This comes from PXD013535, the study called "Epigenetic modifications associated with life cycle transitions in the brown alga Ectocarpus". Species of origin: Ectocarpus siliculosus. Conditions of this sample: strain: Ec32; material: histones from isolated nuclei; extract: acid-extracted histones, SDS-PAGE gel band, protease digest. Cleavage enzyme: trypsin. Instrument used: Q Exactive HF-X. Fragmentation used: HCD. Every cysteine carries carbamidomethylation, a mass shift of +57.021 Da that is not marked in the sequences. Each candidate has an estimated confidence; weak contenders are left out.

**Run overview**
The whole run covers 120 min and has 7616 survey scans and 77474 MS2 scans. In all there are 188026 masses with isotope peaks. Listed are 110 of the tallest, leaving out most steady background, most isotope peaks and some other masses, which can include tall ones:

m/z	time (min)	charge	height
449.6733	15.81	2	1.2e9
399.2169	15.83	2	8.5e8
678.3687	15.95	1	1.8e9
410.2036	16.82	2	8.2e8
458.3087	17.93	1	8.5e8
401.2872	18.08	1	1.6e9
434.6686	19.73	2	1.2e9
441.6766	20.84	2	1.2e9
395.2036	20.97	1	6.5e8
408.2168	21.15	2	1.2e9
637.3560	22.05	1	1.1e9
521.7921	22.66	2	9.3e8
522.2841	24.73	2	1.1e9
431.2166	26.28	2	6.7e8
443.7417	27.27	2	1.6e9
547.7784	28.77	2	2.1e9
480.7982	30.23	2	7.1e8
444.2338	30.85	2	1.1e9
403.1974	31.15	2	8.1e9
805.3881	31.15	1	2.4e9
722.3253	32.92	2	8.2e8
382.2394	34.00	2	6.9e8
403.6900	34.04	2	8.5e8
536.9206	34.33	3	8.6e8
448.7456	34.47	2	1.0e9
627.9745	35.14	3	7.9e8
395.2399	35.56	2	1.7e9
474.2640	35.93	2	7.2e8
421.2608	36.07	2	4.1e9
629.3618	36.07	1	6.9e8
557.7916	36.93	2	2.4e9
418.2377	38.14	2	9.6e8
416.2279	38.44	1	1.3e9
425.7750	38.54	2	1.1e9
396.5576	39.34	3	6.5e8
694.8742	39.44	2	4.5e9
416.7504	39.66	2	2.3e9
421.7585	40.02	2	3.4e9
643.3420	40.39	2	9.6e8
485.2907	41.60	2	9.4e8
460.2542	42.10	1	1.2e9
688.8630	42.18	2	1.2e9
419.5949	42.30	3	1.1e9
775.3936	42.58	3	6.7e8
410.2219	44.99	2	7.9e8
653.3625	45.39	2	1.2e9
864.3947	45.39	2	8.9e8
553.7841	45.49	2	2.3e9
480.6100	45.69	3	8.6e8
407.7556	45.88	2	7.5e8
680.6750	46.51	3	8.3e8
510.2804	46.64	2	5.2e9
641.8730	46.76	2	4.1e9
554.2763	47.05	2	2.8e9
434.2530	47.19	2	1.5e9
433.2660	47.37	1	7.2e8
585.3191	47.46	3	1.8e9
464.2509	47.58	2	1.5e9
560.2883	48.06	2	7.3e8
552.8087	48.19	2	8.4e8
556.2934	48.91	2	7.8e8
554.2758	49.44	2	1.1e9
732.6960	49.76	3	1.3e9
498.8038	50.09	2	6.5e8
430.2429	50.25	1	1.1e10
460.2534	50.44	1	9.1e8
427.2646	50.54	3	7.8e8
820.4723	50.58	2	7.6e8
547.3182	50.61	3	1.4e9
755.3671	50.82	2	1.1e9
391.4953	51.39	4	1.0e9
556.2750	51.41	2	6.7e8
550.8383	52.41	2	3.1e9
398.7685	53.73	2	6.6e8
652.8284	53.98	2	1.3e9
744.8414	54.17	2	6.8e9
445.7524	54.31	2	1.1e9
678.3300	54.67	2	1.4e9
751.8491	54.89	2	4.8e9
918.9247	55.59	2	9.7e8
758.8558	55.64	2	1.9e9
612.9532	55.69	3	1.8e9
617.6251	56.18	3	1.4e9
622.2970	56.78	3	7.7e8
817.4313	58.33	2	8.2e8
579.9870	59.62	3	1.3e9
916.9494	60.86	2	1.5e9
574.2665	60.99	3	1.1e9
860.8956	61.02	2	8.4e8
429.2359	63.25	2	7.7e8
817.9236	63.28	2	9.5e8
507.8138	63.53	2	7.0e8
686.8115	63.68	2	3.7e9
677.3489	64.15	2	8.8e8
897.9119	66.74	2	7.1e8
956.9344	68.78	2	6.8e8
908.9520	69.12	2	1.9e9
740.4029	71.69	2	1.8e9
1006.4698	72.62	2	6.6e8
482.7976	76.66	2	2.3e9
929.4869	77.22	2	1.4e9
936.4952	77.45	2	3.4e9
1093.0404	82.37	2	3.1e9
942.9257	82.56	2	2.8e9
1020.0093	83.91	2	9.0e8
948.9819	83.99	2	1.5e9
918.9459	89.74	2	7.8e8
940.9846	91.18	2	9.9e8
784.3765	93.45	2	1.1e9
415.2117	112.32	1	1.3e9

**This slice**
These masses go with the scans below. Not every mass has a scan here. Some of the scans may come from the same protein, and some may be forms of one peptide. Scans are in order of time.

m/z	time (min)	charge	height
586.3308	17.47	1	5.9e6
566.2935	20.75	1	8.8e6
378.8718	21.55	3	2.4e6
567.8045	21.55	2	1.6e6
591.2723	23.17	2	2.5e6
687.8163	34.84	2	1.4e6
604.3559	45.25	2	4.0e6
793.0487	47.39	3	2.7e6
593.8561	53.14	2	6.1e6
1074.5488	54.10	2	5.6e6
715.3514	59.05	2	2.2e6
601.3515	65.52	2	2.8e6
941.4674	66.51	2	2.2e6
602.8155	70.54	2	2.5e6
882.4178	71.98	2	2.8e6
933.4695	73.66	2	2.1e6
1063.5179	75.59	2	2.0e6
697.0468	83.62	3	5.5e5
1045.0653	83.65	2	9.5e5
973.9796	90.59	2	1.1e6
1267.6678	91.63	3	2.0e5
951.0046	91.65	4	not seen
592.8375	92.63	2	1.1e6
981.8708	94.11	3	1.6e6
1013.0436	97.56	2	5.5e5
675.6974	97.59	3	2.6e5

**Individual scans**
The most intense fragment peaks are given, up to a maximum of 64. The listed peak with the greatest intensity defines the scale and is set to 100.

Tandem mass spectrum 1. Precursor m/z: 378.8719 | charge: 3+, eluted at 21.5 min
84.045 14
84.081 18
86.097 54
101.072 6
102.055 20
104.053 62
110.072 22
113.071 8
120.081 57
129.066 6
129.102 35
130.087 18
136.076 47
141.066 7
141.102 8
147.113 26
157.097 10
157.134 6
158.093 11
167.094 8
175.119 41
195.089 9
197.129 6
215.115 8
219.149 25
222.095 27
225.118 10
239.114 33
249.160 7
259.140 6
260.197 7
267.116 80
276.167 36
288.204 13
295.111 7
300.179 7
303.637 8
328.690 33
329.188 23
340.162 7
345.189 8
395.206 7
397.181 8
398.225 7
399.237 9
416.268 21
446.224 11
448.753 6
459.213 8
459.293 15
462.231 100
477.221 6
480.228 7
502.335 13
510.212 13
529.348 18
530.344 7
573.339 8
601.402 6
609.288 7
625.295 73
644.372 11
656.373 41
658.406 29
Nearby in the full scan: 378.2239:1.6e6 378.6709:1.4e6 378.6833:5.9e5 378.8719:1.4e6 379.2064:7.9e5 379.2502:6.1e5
Potential peptides:
- THTHELQIR - confident, 99%
Peak labels:
84.045	Imm-E-H2O
86.097	Imm-L/I
101.072	Imm-Q
102.055	Imm-E
110.072	Imm-H
158.093	y1-NH3+
175.119	y1+
239.114	b2+
288.204	y2+
303.637	b5++
340.162	b3+
345.189	y8+++
398.225	y6++
399.237	y3-NH3+
448.753	y7++
459.213	b4-H2O+
477.221	b4+
529.348	y4+

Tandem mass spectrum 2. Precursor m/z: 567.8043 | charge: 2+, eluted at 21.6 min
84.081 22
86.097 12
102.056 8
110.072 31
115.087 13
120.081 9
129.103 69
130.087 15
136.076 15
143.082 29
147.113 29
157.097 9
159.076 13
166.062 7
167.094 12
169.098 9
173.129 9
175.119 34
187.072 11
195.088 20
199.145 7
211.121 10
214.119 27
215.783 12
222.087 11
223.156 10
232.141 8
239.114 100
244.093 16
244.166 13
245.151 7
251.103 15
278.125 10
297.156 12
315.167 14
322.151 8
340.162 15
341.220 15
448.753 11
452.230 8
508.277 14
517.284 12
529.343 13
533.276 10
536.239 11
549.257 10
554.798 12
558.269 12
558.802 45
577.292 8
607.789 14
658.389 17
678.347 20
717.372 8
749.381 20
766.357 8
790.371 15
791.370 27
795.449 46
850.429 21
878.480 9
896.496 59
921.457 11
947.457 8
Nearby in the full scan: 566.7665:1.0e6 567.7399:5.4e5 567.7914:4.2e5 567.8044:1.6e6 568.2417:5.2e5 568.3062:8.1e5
Same neutral mass as scan 1, in a different charge state and at about the same time. The peaks in common include that scan's b2+, b3+, y1+, y4+ and y7++.
Potential peptides:
- THTHELQIR - confident, 99%
Peak labels:
86.097	Imm-L/I
102.056	Imm-E
110.072	Imm-H
175.119	y1+
211.121	a2+
239.114	b2+
322.151	b3-H2O+
340.162	b3+
448.753	y7++
508.277	y8-H2O++
517.284	y8++
529.343	y4+
558.802	prec-H2O++
658.389	y5+
795.449	y6+
878.480	y7-H2O+
896.496	y7+
Likely interfering peptide: AAAATATEATTR (2+, m/z 567.79): b2+ 143.082, b3+ 214.119, y5+ 577.292, y6+ 678.347, y7+ 749.381, y8+ 850.429

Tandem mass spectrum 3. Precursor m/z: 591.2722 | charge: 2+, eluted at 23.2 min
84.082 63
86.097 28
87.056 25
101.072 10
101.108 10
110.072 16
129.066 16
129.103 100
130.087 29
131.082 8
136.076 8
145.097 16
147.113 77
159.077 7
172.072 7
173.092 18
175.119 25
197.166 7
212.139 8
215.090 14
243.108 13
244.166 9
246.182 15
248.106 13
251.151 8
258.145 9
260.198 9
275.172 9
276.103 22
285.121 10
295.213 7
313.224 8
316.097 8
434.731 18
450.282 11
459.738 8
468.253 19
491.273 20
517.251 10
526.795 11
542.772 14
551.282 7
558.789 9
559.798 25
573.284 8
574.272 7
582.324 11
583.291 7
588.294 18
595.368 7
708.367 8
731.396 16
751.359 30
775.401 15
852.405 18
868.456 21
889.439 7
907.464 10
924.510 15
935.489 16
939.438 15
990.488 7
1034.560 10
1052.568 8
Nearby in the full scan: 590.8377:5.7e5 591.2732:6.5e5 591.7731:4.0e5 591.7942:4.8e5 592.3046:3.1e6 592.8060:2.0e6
Potential peptides: no reliable match
Seems to contain ions of: KALHEEINVK (2+, m/z 590.84): y1+ 147.113, y2+ 246.182, b3+ 313.224, b4+ 450.282, b6+ 708.367, y6+ 731.396, y7+ 868.456, b8+ 935.489, b9+ 1034.560, y9+ 1052.568

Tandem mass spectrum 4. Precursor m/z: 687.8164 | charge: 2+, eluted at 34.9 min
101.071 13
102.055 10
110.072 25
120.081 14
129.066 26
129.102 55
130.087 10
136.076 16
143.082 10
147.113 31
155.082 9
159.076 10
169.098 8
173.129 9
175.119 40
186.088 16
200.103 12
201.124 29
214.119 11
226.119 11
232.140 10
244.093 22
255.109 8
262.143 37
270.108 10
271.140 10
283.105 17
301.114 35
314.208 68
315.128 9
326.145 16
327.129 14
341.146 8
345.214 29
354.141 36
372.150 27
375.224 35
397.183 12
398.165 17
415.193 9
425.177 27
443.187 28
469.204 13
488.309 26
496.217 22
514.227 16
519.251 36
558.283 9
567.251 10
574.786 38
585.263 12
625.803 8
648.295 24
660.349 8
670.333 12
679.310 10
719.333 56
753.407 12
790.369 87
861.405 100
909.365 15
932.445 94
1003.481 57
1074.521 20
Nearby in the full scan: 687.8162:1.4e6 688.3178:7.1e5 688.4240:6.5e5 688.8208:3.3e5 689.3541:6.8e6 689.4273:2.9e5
Potential peptides:
- GAGDAAAAAAEGAESR - confident, 99%
Peak labels:
101.071	a2+
102.055	Imm-E
129.066	b2+
143.082	internal AA
175.119	y1+
186.088	b3+
214.119	internal AAA
244.093	internal AGD
283.105	b4-H2O+
301.114	b4+
315.128	internal AGDA
354.141	b5-H2O+
372.150	b5+
415.193	a6+
425.177	b6-H2O+
443.187	b6+
496.217	b7-H2O+
514.227	b7+
519.251	y5+
567.251	b8-H2O+
585.263	b8+
648.295	y6+
679.310	prec-NH3++
719.333	y7+
790.369	y8+
861.405	y9+
932.445	y10+
1003.481	y11+
1074.521	y12+

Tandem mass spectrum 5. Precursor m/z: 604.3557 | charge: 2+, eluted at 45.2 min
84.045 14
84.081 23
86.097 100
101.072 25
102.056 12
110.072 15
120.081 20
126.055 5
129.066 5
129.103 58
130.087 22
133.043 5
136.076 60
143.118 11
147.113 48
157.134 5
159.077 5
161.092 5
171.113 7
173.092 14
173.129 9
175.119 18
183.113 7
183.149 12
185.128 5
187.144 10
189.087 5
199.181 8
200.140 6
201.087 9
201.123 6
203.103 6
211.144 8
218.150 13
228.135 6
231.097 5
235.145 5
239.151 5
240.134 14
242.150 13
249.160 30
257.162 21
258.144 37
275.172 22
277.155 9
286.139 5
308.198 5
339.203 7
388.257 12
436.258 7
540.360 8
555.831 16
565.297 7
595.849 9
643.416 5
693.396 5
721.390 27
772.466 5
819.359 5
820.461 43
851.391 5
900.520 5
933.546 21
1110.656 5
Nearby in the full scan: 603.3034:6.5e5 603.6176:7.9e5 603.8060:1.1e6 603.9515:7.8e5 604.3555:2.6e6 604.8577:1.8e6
Potential peptides:
- PPLQEGVVIQK - confident, 99%
Peak labels:
84.045	Imm-E-H2O
84.081	Imm-K-NH3
86.097	Imm-L/I
101.072	Imm-Q
102.056	Imm-E
129.103	y1-H2O+
130.087	y1-NH3+
147.113	y1+
183.149	internal PL-CO
211.144	internal PL
242.150	internal LQ
257.162	y2-H2O+
258.144	y2-NH3+
275.172	y2+
286.139	internal EGV
308.198	b3+
339.203	internal PLQ
388.257	y3+
436.258	b4+
555.831	y10++
565.297	b5+
595.849	prec-NH3++
643.416	y6+
693.396	a7+
721.390	b7+
772.466	y7+
820.461	b8+
900.520	y8+
933.546	b9+
1110.656	y10+

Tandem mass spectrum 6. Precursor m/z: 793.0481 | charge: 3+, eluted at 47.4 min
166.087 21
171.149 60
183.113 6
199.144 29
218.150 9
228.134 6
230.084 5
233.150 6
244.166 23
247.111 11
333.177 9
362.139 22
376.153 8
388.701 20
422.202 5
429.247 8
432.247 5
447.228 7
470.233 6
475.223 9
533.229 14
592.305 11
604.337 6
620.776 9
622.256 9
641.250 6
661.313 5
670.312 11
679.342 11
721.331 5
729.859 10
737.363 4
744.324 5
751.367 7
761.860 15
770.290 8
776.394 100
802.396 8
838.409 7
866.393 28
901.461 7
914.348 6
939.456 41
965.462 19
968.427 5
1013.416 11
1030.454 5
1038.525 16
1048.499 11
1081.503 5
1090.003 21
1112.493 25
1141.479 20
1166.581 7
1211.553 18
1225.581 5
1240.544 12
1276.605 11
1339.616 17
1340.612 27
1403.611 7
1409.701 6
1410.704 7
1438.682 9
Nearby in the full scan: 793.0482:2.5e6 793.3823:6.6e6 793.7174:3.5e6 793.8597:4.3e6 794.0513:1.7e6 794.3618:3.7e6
Potential peptides:
- VVSDSDVHESGVQVYPSYGQPK - confident, 99%
Peak labels:
171.149	a2+
199.144	b2+
228.134	internal VQ
244.166	y2+
388.701	y7++
429.247	y4+
470.233	y8++
592.305	y5+
661.313	b13-H2O++
670.312	b13++
679.342	y6+
776.394	y7+
838.409	y15++
939.456	y8+
968.427	b9+
1038.525	y9+
1090.003	y20++
1112.493	b11+
1166.581	y10+
1211.553	b12+
1339.616	b13+
1340.612	b13+ 13C
1409.701	y13+
1410.704	y13+ 13C
1438.682	b14+

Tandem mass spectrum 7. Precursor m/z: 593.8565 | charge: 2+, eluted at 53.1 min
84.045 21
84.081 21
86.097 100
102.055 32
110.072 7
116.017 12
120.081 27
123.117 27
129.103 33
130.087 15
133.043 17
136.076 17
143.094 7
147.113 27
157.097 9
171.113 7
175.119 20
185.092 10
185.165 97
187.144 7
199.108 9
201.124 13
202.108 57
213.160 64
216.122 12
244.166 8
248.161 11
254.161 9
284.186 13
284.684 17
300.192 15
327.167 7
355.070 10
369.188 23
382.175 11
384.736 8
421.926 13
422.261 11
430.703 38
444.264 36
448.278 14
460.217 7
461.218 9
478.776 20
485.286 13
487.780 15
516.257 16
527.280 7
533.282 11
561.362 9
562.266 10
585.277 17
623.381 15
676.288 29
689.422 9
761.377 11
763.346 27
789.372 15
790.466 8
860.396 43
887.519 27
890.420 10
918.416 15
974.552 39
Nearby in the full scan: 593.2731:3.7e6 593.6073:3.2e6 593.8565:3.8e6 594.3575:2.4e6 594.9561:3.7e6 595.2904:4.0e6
Potential peptides:
- VLSPTQISITK - confident, 99%
Peak labels:
84.045	Imm-Q-NH3
84.081	Imm-K-NH3
86.097	Imm-L/I
129.103	y1-H2O+
130.087	y1-NH3+
147.113	y1+
185.165	a2+
213.160	b2+
248.161	y2+
300.192	b3+
327.167	internal PTQ
444.264	y8++
448.278	y4+
478.776	y9-H2O++
487.780	y9++
527.280	internal PTQIS
561.362	y5+
689.422	y6+
790.466	y7+
887.519	y8+
974.552	y9+

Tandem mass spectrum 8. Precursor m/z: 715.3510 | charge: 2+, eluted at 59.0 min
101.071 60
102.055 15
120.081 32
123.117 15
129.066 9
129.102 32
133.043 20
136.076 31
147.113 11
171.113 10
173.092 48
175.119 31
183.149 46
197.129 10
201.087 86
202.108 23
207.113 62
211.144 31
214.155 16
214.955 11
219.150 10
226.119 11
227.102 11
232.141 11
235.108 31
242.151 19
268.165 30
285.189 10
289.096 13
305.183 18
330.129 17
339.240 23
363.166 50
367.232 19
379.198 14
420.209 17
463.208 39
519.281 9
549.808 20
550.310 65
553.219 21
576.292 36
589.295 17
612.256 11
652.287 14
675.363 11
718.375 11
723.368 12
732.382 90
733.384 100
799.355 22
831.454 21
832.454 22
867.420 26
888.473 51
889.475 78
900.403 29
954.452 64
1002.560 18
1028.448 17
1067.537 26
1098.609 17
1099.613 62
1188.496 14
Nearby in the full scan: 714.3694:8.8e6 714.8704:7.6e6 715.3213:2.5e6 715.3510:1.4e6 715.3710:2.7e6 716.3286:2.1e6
Potential peptides:
- SFQISGSGFVDGTK - confident, 99%
Peak labels:
101.071	Imm-Q
120.081	Imm-F
129.102	y1-H2O+
147.113	y1+
207.113	a2+
235.108	b2+
305.183	y3+
363.166	b3+
420.209	y4+
519.281	y5+
589.295	y12-H2O++
723.368	y7+
867.420	y9+
954.452	y10+
1067.537	y11+

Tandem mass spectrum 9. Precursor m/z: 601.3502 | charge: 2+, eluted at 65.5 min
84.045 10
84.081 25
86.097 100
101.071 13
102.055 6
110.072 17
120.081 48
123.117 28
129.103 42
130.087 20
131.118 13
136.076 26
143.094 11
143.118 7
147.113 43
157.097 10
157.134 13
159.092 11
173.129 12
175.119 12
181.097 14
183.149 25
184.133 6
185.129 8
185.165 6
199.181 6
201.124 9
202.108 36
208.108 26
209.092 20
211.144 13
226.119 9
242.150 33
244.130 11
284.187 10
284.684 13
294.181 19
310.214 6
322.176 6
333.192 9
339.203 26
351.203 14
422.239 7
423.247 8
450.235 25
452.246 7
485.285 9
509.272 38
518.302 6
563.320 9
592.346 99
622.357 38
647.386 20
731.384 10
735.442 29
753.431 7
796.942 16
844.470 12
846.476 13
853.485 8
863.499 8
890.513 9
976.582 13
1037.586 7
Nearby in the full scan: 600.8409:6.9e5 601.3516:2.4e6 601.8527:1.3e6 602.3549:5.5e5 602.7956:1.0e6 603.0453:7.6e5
Potential peptides:
- QPLQILGTGFK - confident, 99%
Peak labels:
84.045	Imm-Q-NH3
84.081	Imm-K-NH3
86.097	Imm-L/I
101.071	a1+
120.081	Imm-F
129.103	y1-H2O+
130.087	y1-NH3+
147.113	y1+
183.149	internal PL-CO
208.108	b2-H2O+
209.092	b2-NH3+
211.144	internal PL
226.119	b2+
242.150	internal LQ
294.181	y2+
322.176	b3-NH3+
333.192	y3-H2O+
339.203	b3+
351.203	y3+
423.247	y8-H2O++
450.235	b4-NH3+
452.246	y4+
509.272	y5+
563.320	b5-NH3+
592.346	prec-H2O++
622.357	y6+
735.442	y7+
846.476	y8-NH3+
863.499	y8+
890.513	b9-H2O+
976.582	y9+
1037.586	b10-H2O+

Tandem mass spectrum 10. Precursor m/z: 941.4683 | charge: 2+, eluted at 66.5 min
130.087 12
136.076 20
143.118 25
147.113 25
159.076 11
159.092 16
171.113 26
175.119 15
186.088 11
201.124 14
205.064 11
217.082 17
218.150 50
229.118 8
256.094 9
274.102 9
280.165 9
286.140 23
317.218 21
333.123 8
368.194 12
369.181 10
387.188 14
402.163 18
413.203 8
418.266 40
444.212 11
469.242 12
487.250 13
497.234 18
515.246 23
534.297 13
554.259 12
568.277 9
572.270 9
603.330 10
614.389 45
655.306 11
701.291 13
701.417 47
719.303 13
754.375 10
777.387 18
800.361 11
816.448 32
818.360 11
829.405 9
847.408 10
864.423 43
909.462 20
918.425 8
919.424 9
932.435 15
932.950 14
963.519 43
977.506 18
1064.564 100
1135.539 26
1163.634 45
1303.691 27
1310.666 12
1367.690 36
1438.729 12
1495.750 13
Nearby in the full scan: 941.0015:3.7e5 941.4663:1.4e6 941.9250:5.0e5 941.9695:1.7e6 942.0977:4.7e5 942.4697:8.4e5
Potential peptides:
- GLDTGAGM(+15.99)VTFDSPVTVAK - confident, 99%
Peak labels:
130.087	y1-NH3+
143.118	a2+
147.113	y1+
159.076	internal TG
171.113	b2+
186.088	internal GAG
201.124	y2-NH3+
205.064	internal GM(+15.99)
217.082	internal DT
218.150	y2+
229.118	internal LD
256.094	internal DTG-H2O
274.102	internal DTG
286.140	b3+
317.218	y3+
333.123	internal GAGM(+15.99)
369.181	b4-H2O+
387.188	b4+
418.266	y4+
444.212	b5+
487.250	a6+
497.234	b6-H2O+
515.246	b6+
554.259	b7-H2O+
572.270	b7+
614.389	y6+
655.306	b8-CH4SO+
701.291	b8-H2O+
701.417	y7+
719.303	b8+
754.375	b9-CH4SO+
800.361	b9-H2O+
816.448	y8+
847.408	y17-H2O++
919.424	b10+
932.950	prec-NH3++
963.519	y9+
1064.564	y10+
1163.634	y11+
1303.691	y13-CH4SO+
1310.666	y12+
1367.690	y13+
1438.729	y14+
1495.750	y15+

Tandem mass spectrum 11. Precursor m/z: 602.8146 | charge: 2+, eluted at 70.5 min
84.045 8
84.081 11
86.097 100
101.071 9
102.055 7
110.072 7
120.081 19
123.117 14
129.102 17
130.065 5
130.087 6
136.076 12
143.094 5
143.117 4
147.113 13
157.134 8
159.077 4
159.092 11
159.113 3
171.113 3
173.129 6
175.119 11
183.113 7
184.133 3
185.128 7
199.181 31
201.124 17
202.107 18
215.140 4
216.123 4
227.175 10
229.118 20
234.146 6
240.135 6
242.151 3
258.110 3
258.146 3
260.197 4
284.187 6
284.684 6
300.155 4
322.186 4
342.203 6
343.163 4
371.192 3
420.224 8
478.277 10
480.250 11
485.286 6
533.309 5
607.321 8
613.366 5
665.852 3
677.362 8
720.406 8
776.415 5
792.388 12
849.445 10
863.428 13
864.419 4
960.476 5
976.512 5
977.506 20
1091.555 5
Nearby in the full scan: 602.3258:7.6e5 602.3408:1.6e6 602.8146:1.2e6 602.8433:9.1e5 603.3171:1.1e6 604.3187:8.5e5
Potential peptides:
- LDLADGSLWSK - confident, 99%
Peak labels:
84.081	Imm-K-NH3
86.097	Imm-L/I
129.102	y1-H2O+
130.087	y1-NH3+
147.113	y1+
157.134	internal LA-CO
159.092	Imm-W
185.128	internal LA
201.124	a2+
229.118	b2+
234.146	y2+
240.135	internal GSL-H2O
258.146	internal GSL
300.155	internal DLA
342.203	b3+
420.224	y3+
480.250	y9-NH3++
533.309	y4+
677.362	y6+
792.388	y7+
863.428	y8+
976.512	y9+
Likely interfering peptide: IIQELEGVFR (2+, m/z 602.34): y1+ 175.119, b2+ 227.175, y2+ 322.186, y4+ 478.277, y5+ 607.321, y6+ 720.406, y7+ 849.445, y8+ 977.506

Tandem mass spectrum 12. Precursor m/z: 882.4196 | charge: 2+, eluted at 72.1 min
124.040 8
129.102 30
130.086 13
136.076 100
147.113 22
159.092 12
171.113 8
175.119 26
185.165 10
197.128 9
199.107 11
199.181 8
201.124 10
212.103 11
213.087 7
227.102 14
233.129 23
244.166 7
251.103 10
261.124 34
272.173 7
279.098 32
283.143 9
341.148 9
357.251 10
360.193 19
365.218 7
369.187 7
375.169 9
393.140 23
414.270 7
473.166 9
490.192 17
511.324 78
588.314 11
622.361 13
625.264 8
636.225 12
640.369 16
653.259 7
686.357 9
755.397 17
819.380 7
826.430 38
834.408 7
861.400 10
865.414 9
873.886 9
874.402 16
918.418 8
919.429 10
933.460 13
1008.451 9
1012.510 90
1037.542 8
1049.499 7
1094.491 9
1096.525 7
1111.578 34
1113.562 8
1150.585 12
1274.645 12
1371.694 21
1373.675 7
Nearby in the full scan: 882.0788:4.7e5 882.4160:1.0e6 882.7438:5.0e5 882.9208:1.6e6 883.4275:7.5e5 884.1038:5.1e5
Potential peptides:
- YDNPYVWADEPGPLK - confident, 99%
Peak labels:
129.102	y1-H2O+
130.086	y1-NH3+
136.076	Imm-Y
147.113	y1+
159.092	Imm-W
199.107	internal EP-CO
212.103	internal NP
227.102	internal EP
233.129	internal PY-CO
251.103	a2+
261.124	internal PY
279.098	b2+
357.251	y3+
360.193	internal PYV
365.218	internal PGPL
375.169	internal NPY
393.140	b3+
414.270	y4+
473.166	b4-NH3+
490.192	b4+
511.324	y5+
622.361	y6-H2O+
625.264	a5+
636.225	b5-NH3+
640.369	y6+
653.259	b5+
686.357	y12++
755.397	y7+
826.430	y8+
1012.510	y9+
1111.578	y10+
1274.645	y11+
1371.694	y12+

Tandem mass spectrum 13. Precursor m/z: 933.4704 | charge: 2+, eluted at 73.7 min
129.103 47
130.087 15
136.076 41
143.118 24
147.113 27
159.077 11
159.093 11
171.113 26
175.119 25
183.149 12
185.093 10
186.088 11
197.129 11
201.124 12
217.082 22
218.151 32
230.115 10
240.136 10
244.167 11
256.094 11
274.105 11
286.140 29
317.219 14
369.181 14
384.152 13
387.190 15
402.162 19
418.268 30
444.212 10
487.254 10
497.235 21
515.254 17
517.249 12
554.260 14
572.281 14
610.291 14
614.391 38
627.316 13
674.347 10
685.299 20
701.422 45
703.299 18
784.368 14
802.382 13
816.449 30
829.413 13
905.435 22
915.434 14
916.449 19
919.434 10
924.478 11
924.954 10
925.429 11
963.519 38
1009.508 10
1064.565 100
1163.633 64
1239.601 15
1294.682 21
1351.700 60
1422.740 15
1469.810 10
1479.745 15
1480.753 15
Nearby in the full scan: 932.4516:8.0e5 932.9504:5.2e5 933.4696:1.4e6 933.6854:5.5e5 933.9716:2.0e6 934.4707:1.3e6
Compared with scan 10, the neutral mass is about 16.00 Da lighter. The peaks in common include that scan's y3+, y4+, y6+, y7+, y8+, y9+, y10+ and y11+. Shifted by that mass: that scan's y12+ to 1294.682, y13+ to 1351.700, y14+ to 1422.740, y15+ to 1479.745.
Potential peptides:
- GLDTGAGMVTFDSPVTVAK - confident, 99%
Peak labels:
129.103	y1-H2O+
130.087	y1-NH3+
143.118	a2+
147.113	y1+
159.077	internal TG
171.113	b2+
185.093	internal SP
186.088	internal GAG
197.129	internal PV
201.124	y2-NH3+
217.082	internal DT
218.151	y2+
230.115	internal TGA
256.094	internal DTG-H2O
274.105	internal DTG
286.140	b3+
317.219	y3+
369.181	b4-H2O+
387.190	b4+
418.268	y4+
444.212	b5+
487.254	a6+
497.235	b6-H2O+
515.254	b6+
554.260	b7-H2O+
614.391	y6+
685.299	b8-H2O+
701.422	y7+
784.368	b9-H2O+
802.382	b9+
816.449	y8+
924.478	prec-H2O++
924.954	prec-NH3++
963.519	y9+
1064.565	y10+
1163.633	y11+
1294.682	y12+
1351.700	y13+
1422.740	y14+
1479.745	y15+
1480.753	y15+ 13C

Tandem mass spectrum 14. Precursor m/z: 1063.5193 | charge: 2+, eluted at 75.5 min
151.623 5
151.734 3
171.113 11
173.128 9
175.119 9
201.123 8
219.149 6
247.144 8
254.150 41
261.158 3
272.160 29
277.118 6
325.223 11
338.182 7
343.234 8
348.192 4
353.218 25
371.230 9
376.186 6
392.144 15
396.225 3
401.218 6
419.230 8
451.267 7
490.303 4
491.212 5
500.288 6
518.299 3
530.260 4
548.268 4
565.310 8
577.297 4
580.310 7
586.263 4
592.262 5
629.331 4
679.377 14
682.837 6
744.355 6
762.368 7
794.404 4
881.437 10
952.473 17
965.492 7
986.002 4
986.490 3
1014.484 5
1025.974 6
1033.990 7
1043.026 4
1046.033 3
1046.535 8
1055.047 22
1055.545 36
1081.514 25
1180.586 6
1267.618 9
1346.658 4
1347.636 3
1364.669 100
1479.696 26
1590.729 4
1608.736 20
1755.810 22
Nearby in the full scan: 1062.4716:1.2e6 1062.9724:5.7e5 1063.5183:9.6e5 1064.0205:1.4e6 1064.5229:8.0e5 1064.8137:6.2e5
Potential peptides:
- VATVFEDPSVEASDVEIYR - confident, 99%
Peak labels:
171.113	b2+
173.128	internal TV-CO
175.119	y1+
201.123	internal TV
219.149	internal VF-CO
247.144	internal VF
254.150	b3-H2O+
272.160	b3+
277.118	internal FE
338.182	y2+
343.234	a4+
348.192	internal TVF
353.218	b4-H2O+
371.230	b4+
376.186	internal VFE
392.144	internal FED
419.230	internal ATVF
451.267	y3+
490.303	a5+
491.212	internal VFED
500.288	b5-H2O+
518.299	b5+
580.310	y4+
629.331	b6-H2O+
679.377	y5+
682.837	y12++
744.355	b7-H2O+
762.368	b7+
794.404	y6+
881.437	y7+
952.473	y8+
1081.514	y9+
1180.586	y10+
1267.618	y11+
1346.658	y12-H2O+
1347.636	y12-NH3+
1364.669	y12+
1479.696	y13+
1590.729	y14-H2O+
1608.736	y14+
1755.810	y15+

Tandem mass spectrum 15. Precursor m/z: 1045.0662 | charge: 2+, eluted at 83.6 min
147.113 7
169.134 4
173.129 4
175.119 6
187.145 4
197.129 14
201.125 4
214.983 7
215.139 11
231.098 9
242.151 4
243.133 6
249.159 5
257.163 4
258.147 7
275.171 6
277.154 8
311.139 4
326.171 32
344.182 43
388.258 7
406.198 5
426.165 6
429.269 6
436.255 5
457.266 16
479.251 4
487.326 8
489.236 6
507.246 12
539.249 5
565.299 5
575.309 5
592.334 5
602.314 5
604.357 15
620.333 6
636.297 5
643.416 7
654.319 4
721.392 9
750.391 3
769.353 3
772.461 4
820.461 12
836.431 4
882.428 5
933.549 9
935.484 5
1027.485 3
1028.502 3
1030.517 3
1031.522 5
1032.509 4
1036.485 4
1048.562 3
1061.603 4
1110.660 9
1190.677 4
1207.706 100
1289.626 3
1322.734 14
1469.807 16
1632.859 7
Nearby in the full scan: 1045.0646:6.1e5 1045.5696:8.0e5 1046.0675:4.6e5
Against scan 5, this peptide measures about 881.42 Da heavier. Shared peaks include scan 5's y1+, y2+, y3+, y6+, y7+ and y10+.
Potential peptides:
- ITELYFDPPLQEGVVIQK - confident, 99%
Peak labels:
147.113	y1+
187.145	a2+
197.129	b2-H2O+
215.139	b2+
231.098	internal TE
242.151	internal LQ
243.133	internal EL
249.159	internal LY-CO
257.163	y2-H2O+
258.147	y2-NH3+
275.171	y2+
277.154	internal LY
311.139	internal YF
326.171	b3-H2O+
344.182	b3+
388.258	y3+
406.198	internal ELY
426.165	internal YFD
429.269	a4+
436.255	internal PPLQ
457.266	b4+
487.326	y4+
507.246	internal TELY
539.249	internal LYFD
565.299	internal PPLQE
592.334	a5+
602.314	b5-H2O+
604.357	y11++
620.333	b5+
643.416	y6+
772.461	y7+
882.428	b7+
1110.660	y10+
1190.677	y11-NH3+
1207.706	y11+
1322.734	y12+
1469.807	y13+
1632.859	y14+

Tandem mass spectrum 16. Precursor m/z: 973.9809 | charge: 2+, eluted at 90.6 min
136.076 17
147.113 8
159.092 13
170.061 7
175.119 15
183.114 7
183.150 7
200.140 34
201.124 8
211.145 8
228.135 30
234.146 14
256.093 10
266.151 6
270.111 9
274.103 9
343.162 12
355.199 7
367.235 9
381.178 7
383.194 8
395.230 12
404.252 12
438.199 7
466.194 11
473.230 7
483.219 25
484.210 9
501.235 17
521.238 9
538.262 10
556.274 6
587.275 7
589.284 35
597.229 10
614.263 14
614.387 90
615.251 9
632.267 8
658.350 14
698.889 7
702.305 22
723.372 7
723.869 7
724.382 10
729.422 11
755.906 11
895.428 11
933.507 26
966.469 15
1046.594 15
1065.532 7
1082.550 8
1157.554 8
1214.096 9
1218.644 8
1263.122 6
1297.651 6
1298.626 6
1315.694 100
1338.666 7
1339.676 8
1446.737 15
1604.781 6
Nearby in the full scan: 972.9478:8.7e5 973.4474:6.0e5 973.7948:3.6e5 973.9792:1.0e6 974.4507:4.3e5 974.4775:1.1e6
Potential peptides: unassigned

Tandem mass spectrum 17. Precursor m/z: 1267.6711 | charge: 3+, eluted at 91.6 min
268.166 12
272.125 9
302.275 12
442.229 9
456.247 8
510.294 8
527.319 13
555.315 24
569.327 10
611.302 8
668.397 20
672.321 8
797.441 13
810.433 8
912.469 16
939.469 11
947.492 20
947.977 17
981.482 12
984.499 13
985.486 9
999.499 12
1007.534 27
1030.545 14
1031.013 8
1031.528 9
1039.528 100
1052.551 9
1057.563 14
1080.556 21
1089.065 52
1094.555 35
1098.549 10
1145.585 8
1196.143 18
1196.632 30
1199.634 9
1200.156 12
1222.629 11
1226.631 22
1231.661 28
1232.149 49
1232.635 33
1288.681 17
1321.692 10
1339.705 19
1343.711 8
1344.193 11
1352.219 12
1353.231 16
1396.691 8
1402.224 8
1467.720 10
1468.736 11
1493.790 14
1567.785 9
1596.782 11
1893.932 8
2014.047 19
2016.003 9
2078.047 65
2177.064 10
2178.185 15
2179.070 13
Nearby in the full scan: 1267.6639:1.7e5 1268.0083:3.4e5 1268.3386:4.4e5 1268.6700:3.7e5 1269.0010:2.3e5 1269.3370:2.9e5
Potential peptides:
- VGDLGLLEDSVQIATIVPSPTVEASSKPIYM(+15.99)QTTPK - confident, 99%
Peak labels:
272.125	b3+
442.229	b5+
527.319	a6+
555.315	b6+
611.302	internal PSPTVE
668.397	b7+
797.441	b8+
912.469	b9+
947.492	y17++
981.482	b10-H2O+
999.499	b10+
1007.534	y19-CH4SO++
1031.013	y19-NH3++
1039.528	y19++
1080.556	b11-H2O+
1089.065	y20++
1094.555	y9+
1098.549	b11+
1145.585	y21++
1196.143	y22++
1222.629	y10+
1226.631	b12+
1231.661	y23++
1321.692	b13-H2O+
1339.705	b13+
1343.711	y25-NH3++
1352.219	y25++
1396.691	y12+
1493.790	b15-H2O+
1596.782	y14+
1893.932	y17+
2014.047	y19-CH4SO+
2078.047	y19+

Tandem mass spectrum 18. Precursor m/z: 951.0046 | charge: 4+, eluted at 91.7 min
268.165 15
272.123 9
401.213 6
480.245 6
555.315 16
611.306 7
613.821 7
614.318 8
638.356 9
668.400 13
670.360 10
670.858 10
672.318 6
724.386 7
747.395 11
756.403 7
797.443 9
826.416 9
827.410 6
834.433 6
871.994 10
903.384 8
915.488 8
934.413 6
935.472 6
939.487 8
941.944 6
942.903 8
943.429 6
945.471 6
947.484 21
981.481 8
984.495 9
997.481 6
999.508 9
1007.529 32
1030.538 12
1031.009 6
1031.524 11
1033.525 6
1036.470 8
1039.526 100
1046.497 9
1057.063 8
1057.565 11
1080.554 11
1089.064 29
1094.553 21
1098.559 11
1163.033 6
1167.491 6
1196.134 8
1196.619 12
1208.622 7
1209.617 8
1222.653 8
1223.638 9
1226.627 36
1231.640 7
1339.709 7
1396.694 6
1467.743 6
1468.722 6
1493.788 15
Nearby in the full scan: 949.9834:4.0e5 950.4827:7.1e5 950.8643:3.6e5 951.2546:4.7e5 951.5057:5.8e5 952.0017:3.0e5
The same neutral mass as scan 17, in a different charge state and at about the same time. Recurring here: that scan's y9+, y10+, y12+, y17++, y19++, y20++, y22++ and y23++.
Potential peptides:
- VGDLGLLEDSVQIATIVPSPTVEASSKPIYM(+15.99)QTTPK - fairly confident, 90%
Peak labels:
272.123	b3+
555.315	b6+
611.306	internal PSPTVE
668.400	b7+
797.443	b8+
915.488	y17-CH4SO++
947.484	y17++
981.481	b10-H2O+
999.508	b10+
1007.529	y19-CH4SO++
1030.538	y19-H2O++
1031.009	y19-NH3++
1039.526	y19++
1057.063	y20-CH4SO++
1057.565	y20-CH4SO++ 13C
1080.554	b11-H2O+
1089.064	y20++
1094.553	y9+
1098.559	b11+
1196.134	y22++
1208.622	b12-H2O+
1209.617	b12-NH3+
1222.653	y10+
1226.627	b12+
1231.640	y23++
1339.709	b13+
1396.694	y12+
1467.743	y13+
1493.788	b15-H2O+

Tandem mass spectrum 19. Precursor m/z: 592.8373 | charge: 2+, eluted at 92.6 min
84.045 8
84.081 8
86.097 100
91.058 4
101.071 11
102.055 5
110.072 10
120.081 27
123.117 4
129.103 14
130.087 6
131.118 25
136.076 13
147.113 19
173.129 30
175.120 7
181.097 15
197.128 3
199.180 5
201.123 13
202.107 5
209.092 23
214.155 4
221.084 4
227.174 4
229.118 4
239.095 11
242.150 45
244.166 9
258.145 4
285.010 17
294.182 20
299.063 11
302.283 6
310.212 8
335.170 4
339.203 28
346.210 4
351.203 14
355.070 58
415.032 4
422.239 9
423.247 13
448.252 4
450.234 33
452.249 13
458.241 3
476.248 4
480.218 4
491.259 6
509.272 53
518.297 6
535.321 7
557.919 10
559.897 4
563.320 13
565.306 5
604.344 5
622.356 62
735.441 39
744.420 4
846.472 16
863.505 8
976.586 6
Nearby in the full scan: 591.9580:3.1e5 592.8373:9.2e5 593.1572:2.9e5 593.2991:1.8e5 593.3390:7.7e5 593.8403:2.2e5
Compared with scan 9, the neutral mass is about 17.03 Da lighter. Shared peaks include that scan's y2+, y3+, y4+, y5+, y6+, y7+, y8+ and y9+. Moved by the same mass: scan 9's b2+ to 209.092.
Potential peptides:
- (-17.03)-QPLQILGTGFK - confident, 99%
Peak labels:
84.045	a1+
84.081	Imm-K-NH3
86.097	Imm-L/I
101.071	Imm-Q
120.081	Imm-F
129.103	y1-H2O+
130.087	y1-NH3+
147.113	y1+
181.097	a2+
199.180	internal IL-CO
209.092	b2+
214.155	internal LQ-CO
227.174	internal IL
242.150	internal LQ
294.182	y2+
339.203	internal PLQ
351.203	y3+
422.239	a4+
423.247	y8-H2O++
450.234	b4+
452.249	y4+
491.259	y5-H2O+
509.272	y5+
535.321	a5+
563.320	b5+
604.344	y6-H2O+
622.356	y6+
735.441	y7+
846.472	y8-NH3+
863.505	y8+
976.586	y9+

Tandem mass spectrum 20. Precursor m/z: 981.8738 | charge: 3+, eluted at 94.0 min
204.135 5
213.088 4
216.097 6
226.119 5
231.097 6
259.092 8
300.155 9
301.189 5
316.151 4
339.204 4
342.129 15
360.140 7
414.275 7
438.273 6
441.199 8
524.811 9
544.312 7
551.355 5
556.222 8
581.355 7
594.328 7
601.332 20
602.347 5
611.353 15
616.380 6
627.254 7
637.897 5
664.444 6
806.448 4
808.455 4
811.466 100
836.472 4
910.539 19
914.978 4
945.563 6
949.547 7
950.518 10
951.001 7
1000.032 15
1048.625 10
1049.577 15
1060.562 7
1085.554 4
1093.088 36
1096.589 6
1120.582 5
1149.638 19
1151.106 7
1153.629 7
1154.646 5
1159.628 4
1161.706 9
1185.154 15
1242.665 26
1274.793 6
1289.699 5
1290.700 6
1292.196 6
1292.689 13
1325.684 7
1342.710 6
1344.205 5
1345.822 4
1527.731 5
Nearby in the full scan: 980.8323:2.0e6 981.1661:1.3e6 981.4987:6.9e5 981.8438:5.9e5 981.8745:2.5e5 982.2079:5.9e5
Potential peptides:
- KNPSALPGALVLLAADSGDGWVPLGPTQAK - fairly confident, 90%
Peak labels:
226.119	b2-NH3+
339.204	internal ALPG
438.273	internal PGALV
524.811	b11++
544.312	y5+
551.355	internal PGALVL
581.355	b12++
594.328	b6-NH3+
601.332	y6+
611.353	b6+
637.897	b13++
811.466	y8+
836.472	b9+
910.539	y9+
949.547	b10+
1048.625	b11+
1153.629	y11+
1161.706	b12+
1274.793	b13+
1290.700	b27-H2O++
1325.684	y13+
1342.710	y28-NH3++
1345.822	b14+
1527.731	y15+

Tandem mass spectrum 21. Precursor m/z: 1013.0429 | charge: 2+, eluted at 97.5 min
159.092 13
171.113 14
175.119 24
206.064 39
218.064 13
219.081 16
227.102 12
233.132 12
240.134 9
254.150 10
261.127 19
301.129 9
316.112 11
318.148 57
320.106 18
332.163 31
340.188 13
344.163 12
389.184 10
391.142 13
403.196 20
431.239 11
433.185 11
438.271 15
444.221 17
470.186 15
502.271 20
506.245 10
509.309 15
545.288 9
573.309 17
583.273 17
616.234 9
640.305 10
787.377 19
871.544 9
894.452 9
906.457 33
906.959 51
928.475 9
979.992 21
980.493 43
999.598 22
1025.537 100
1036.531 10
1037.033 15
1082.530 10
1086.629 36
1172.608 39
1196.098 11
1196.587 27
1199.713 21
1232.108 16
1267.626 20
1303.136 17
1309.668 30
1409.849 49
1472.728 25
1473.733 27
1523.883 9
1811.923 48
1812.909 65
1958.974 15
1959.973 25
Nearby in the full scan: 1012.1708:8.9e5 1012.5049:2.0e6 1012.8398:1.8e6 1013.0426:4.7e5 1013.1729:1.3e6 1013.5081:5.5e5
Potential peptides:
- EDAWNPILSGAATGGILALR - fairly confident, 90%
Peak labels:
159.092	Imm-W
175.119	y1+
316.112	b3+
616.234	b5+
871.544	y9+
999.598	y11+
1086.629	y12+
1199.713	y13+
1409.849	y15+
1523.883	y16+

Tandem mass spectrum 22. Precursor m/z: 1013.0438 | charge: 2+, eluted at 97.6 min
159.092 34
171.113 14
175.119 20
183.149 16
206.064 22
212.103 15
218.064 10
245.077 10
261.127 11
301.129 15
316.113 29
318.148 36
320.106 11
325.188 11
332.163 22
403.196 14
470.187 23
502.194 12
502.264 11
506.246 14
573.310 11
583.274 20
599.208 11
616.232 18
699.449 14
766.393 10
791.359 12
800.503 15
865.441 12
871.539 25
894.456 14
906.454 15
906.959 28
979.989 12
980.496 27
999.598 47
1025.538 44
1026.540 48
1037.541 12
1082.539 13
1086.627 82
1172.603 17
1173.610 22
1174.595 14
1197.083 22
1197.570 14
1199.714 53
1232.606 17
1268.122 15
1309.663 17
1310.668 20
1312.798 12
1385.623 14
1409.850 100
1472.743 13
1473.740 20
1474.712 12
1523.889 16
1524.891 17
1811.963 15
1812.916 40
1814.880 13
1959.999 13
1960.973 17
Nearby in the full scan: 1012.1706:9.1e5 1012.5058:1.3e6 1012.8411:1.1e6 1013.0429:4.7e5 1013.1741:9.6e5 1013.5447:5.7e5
The same precursor as scan 21 and at about the same time. The peaks in common include scan 21's b5+, y1+, y9+, y11+, y12+, y13+, y15+ and y16+.
Potential peptides:
- EDAWNPILSGAATGGILALR - confident, 99%
Peak labels:
159.092	Imm-W
175.119	y1+
245.077	b2+
316.113	b3+
325.188	internal NPI
502.194	b4+
599.208	b5-NH3+
616.232	b5+
699.449	y7+
800.503	y8+
871.539	y9+
999.598	y11+
1086.627	y12+
1199.714	y13+
1312.798	y14+
1409.850	y15+
1523.889	y16+
1524.891	y16+ 13C

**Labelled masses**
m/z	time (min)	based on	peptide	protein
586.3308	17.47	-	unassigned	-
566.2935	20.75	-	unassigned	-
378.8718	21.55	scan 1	THTHELQIR	Peptidase S1 and S6, chymotrypsin/Hap (D8LG95)
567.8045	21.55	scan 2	THTHELQIR	Peptidase S1 and S6, chymotrypsin/Hap (D8LG95)
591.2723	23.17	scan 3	unassigned	-
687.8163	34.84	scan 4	GAGDAAAAAAEGAESR	Tim17
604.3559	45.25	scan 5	PPLQEGVVIQK	Peptidase S1 and S6, chymotrypsin/Hap (D8LG95)
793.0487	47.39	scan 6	VVSDSDVHESGVQVYPSYGQPK	Peptidase S1 and S6, chymotrypsin/Hap (D8LG95)
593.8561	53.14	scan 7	VLSPTQISITK	Peptidase S1 and S6, chymotrypsin/Hap (D8LG95)
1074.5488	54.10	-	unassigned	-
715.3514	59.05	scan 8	SFQISGSGFVDGTK	Peptidase S1 and S6, chymotrypsin/Hap (D8LG95)
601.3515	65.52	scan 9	QPLQILGTGFK	Peptidase S1 and S6, chymotrypsin/Hap (D8LG95)
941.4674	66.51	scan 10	GLDTGAGM(+15.99)VTFDSPVTVAK	Peptidase S1 and S6, chymotrypsin/Hap (D8LG95)
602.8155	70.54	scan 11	LDLADGSLWSK	Peptidase S1 and S6, chymotrypsin/Hap (D8LG95)
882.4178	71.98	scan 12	YDNPYVWADEPGPLK	Peptidase S1 and S6, chymotrypsin/Hap (D8LG95)
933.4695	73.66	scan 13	GLDTGAGMVTFDSPVTVAK	Peptidase S1 and S6, chymotrypsin/Hap (D8LG95)
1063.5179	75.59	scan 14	VATVFEDPSVEASDVEIYR	Peptidase S1 and S6, chymotrypsin/Hap (D8LG95)
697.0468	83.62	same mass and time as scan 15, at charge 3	ITELYFDPPLQEGVVIQK	Peptidase S1 and S6, chymotrypsin/Hap (D8LG95)
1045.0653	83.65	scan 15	ITELYFDPPLQEGVVIQK	Peptidase S1 and S6, chymotrypsin/Hap (D8LG95)
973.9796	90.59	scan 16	unassigned	-
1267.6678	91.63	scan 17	VGDLGLLEDSVQIATIVPSPTVEASSKPIYM(+15.99)QTTPK	Peptidase S1 and S6, chymotrypsin/Hap (D8LG95)
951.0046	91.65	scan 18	VGDLGLLEDSVQIATIVPSPTVEASSKPIYM(+15.99)QTTPK	Peptidase S1 and S6, chymotrypsin/Hap (D8LG95)
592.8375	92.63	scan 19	(-17.03)-QPLQILGTGFK	Peptidase S1 and S6, chymotrypsin/Hap (D8LG95)
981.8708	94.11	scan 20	KNPSALPGALVLLAADSGDGWVPLGPTQAK	Peptidase S1 and S6, chymotrypsin/Hap (D8LG95)
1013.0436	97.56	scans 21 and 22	EDAWNPILSGAATGGILALR	Tim17
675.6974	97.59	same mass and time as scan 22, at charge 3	EDAWNPILSGAATGGILALR	Tim17

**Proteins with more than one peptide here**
- Scans 1, 2, 5, 6, 7, 8, 9, 10, 11, 12, 13, 14, 15, 17, 18, 19 and 20: 13 peptides of Peptidase S1 and S6, chymotrypsin/Hap (Esi_0158_0056, D8LG95). These scans cover residues 93-128, 140-157, 159-169, 173-187, 237-250, 286-315, 320-347, 404-444, 450-460 and 489-499 of its 919 residues.
- Scans 4, 21 and 22: 2 peptides of Tim17 homolog, mitochondrial inner membrane protein of TIM23 complex (Tim17, D7FI64). These scans cover residues 83-102 and 236-251 of its 264 residues.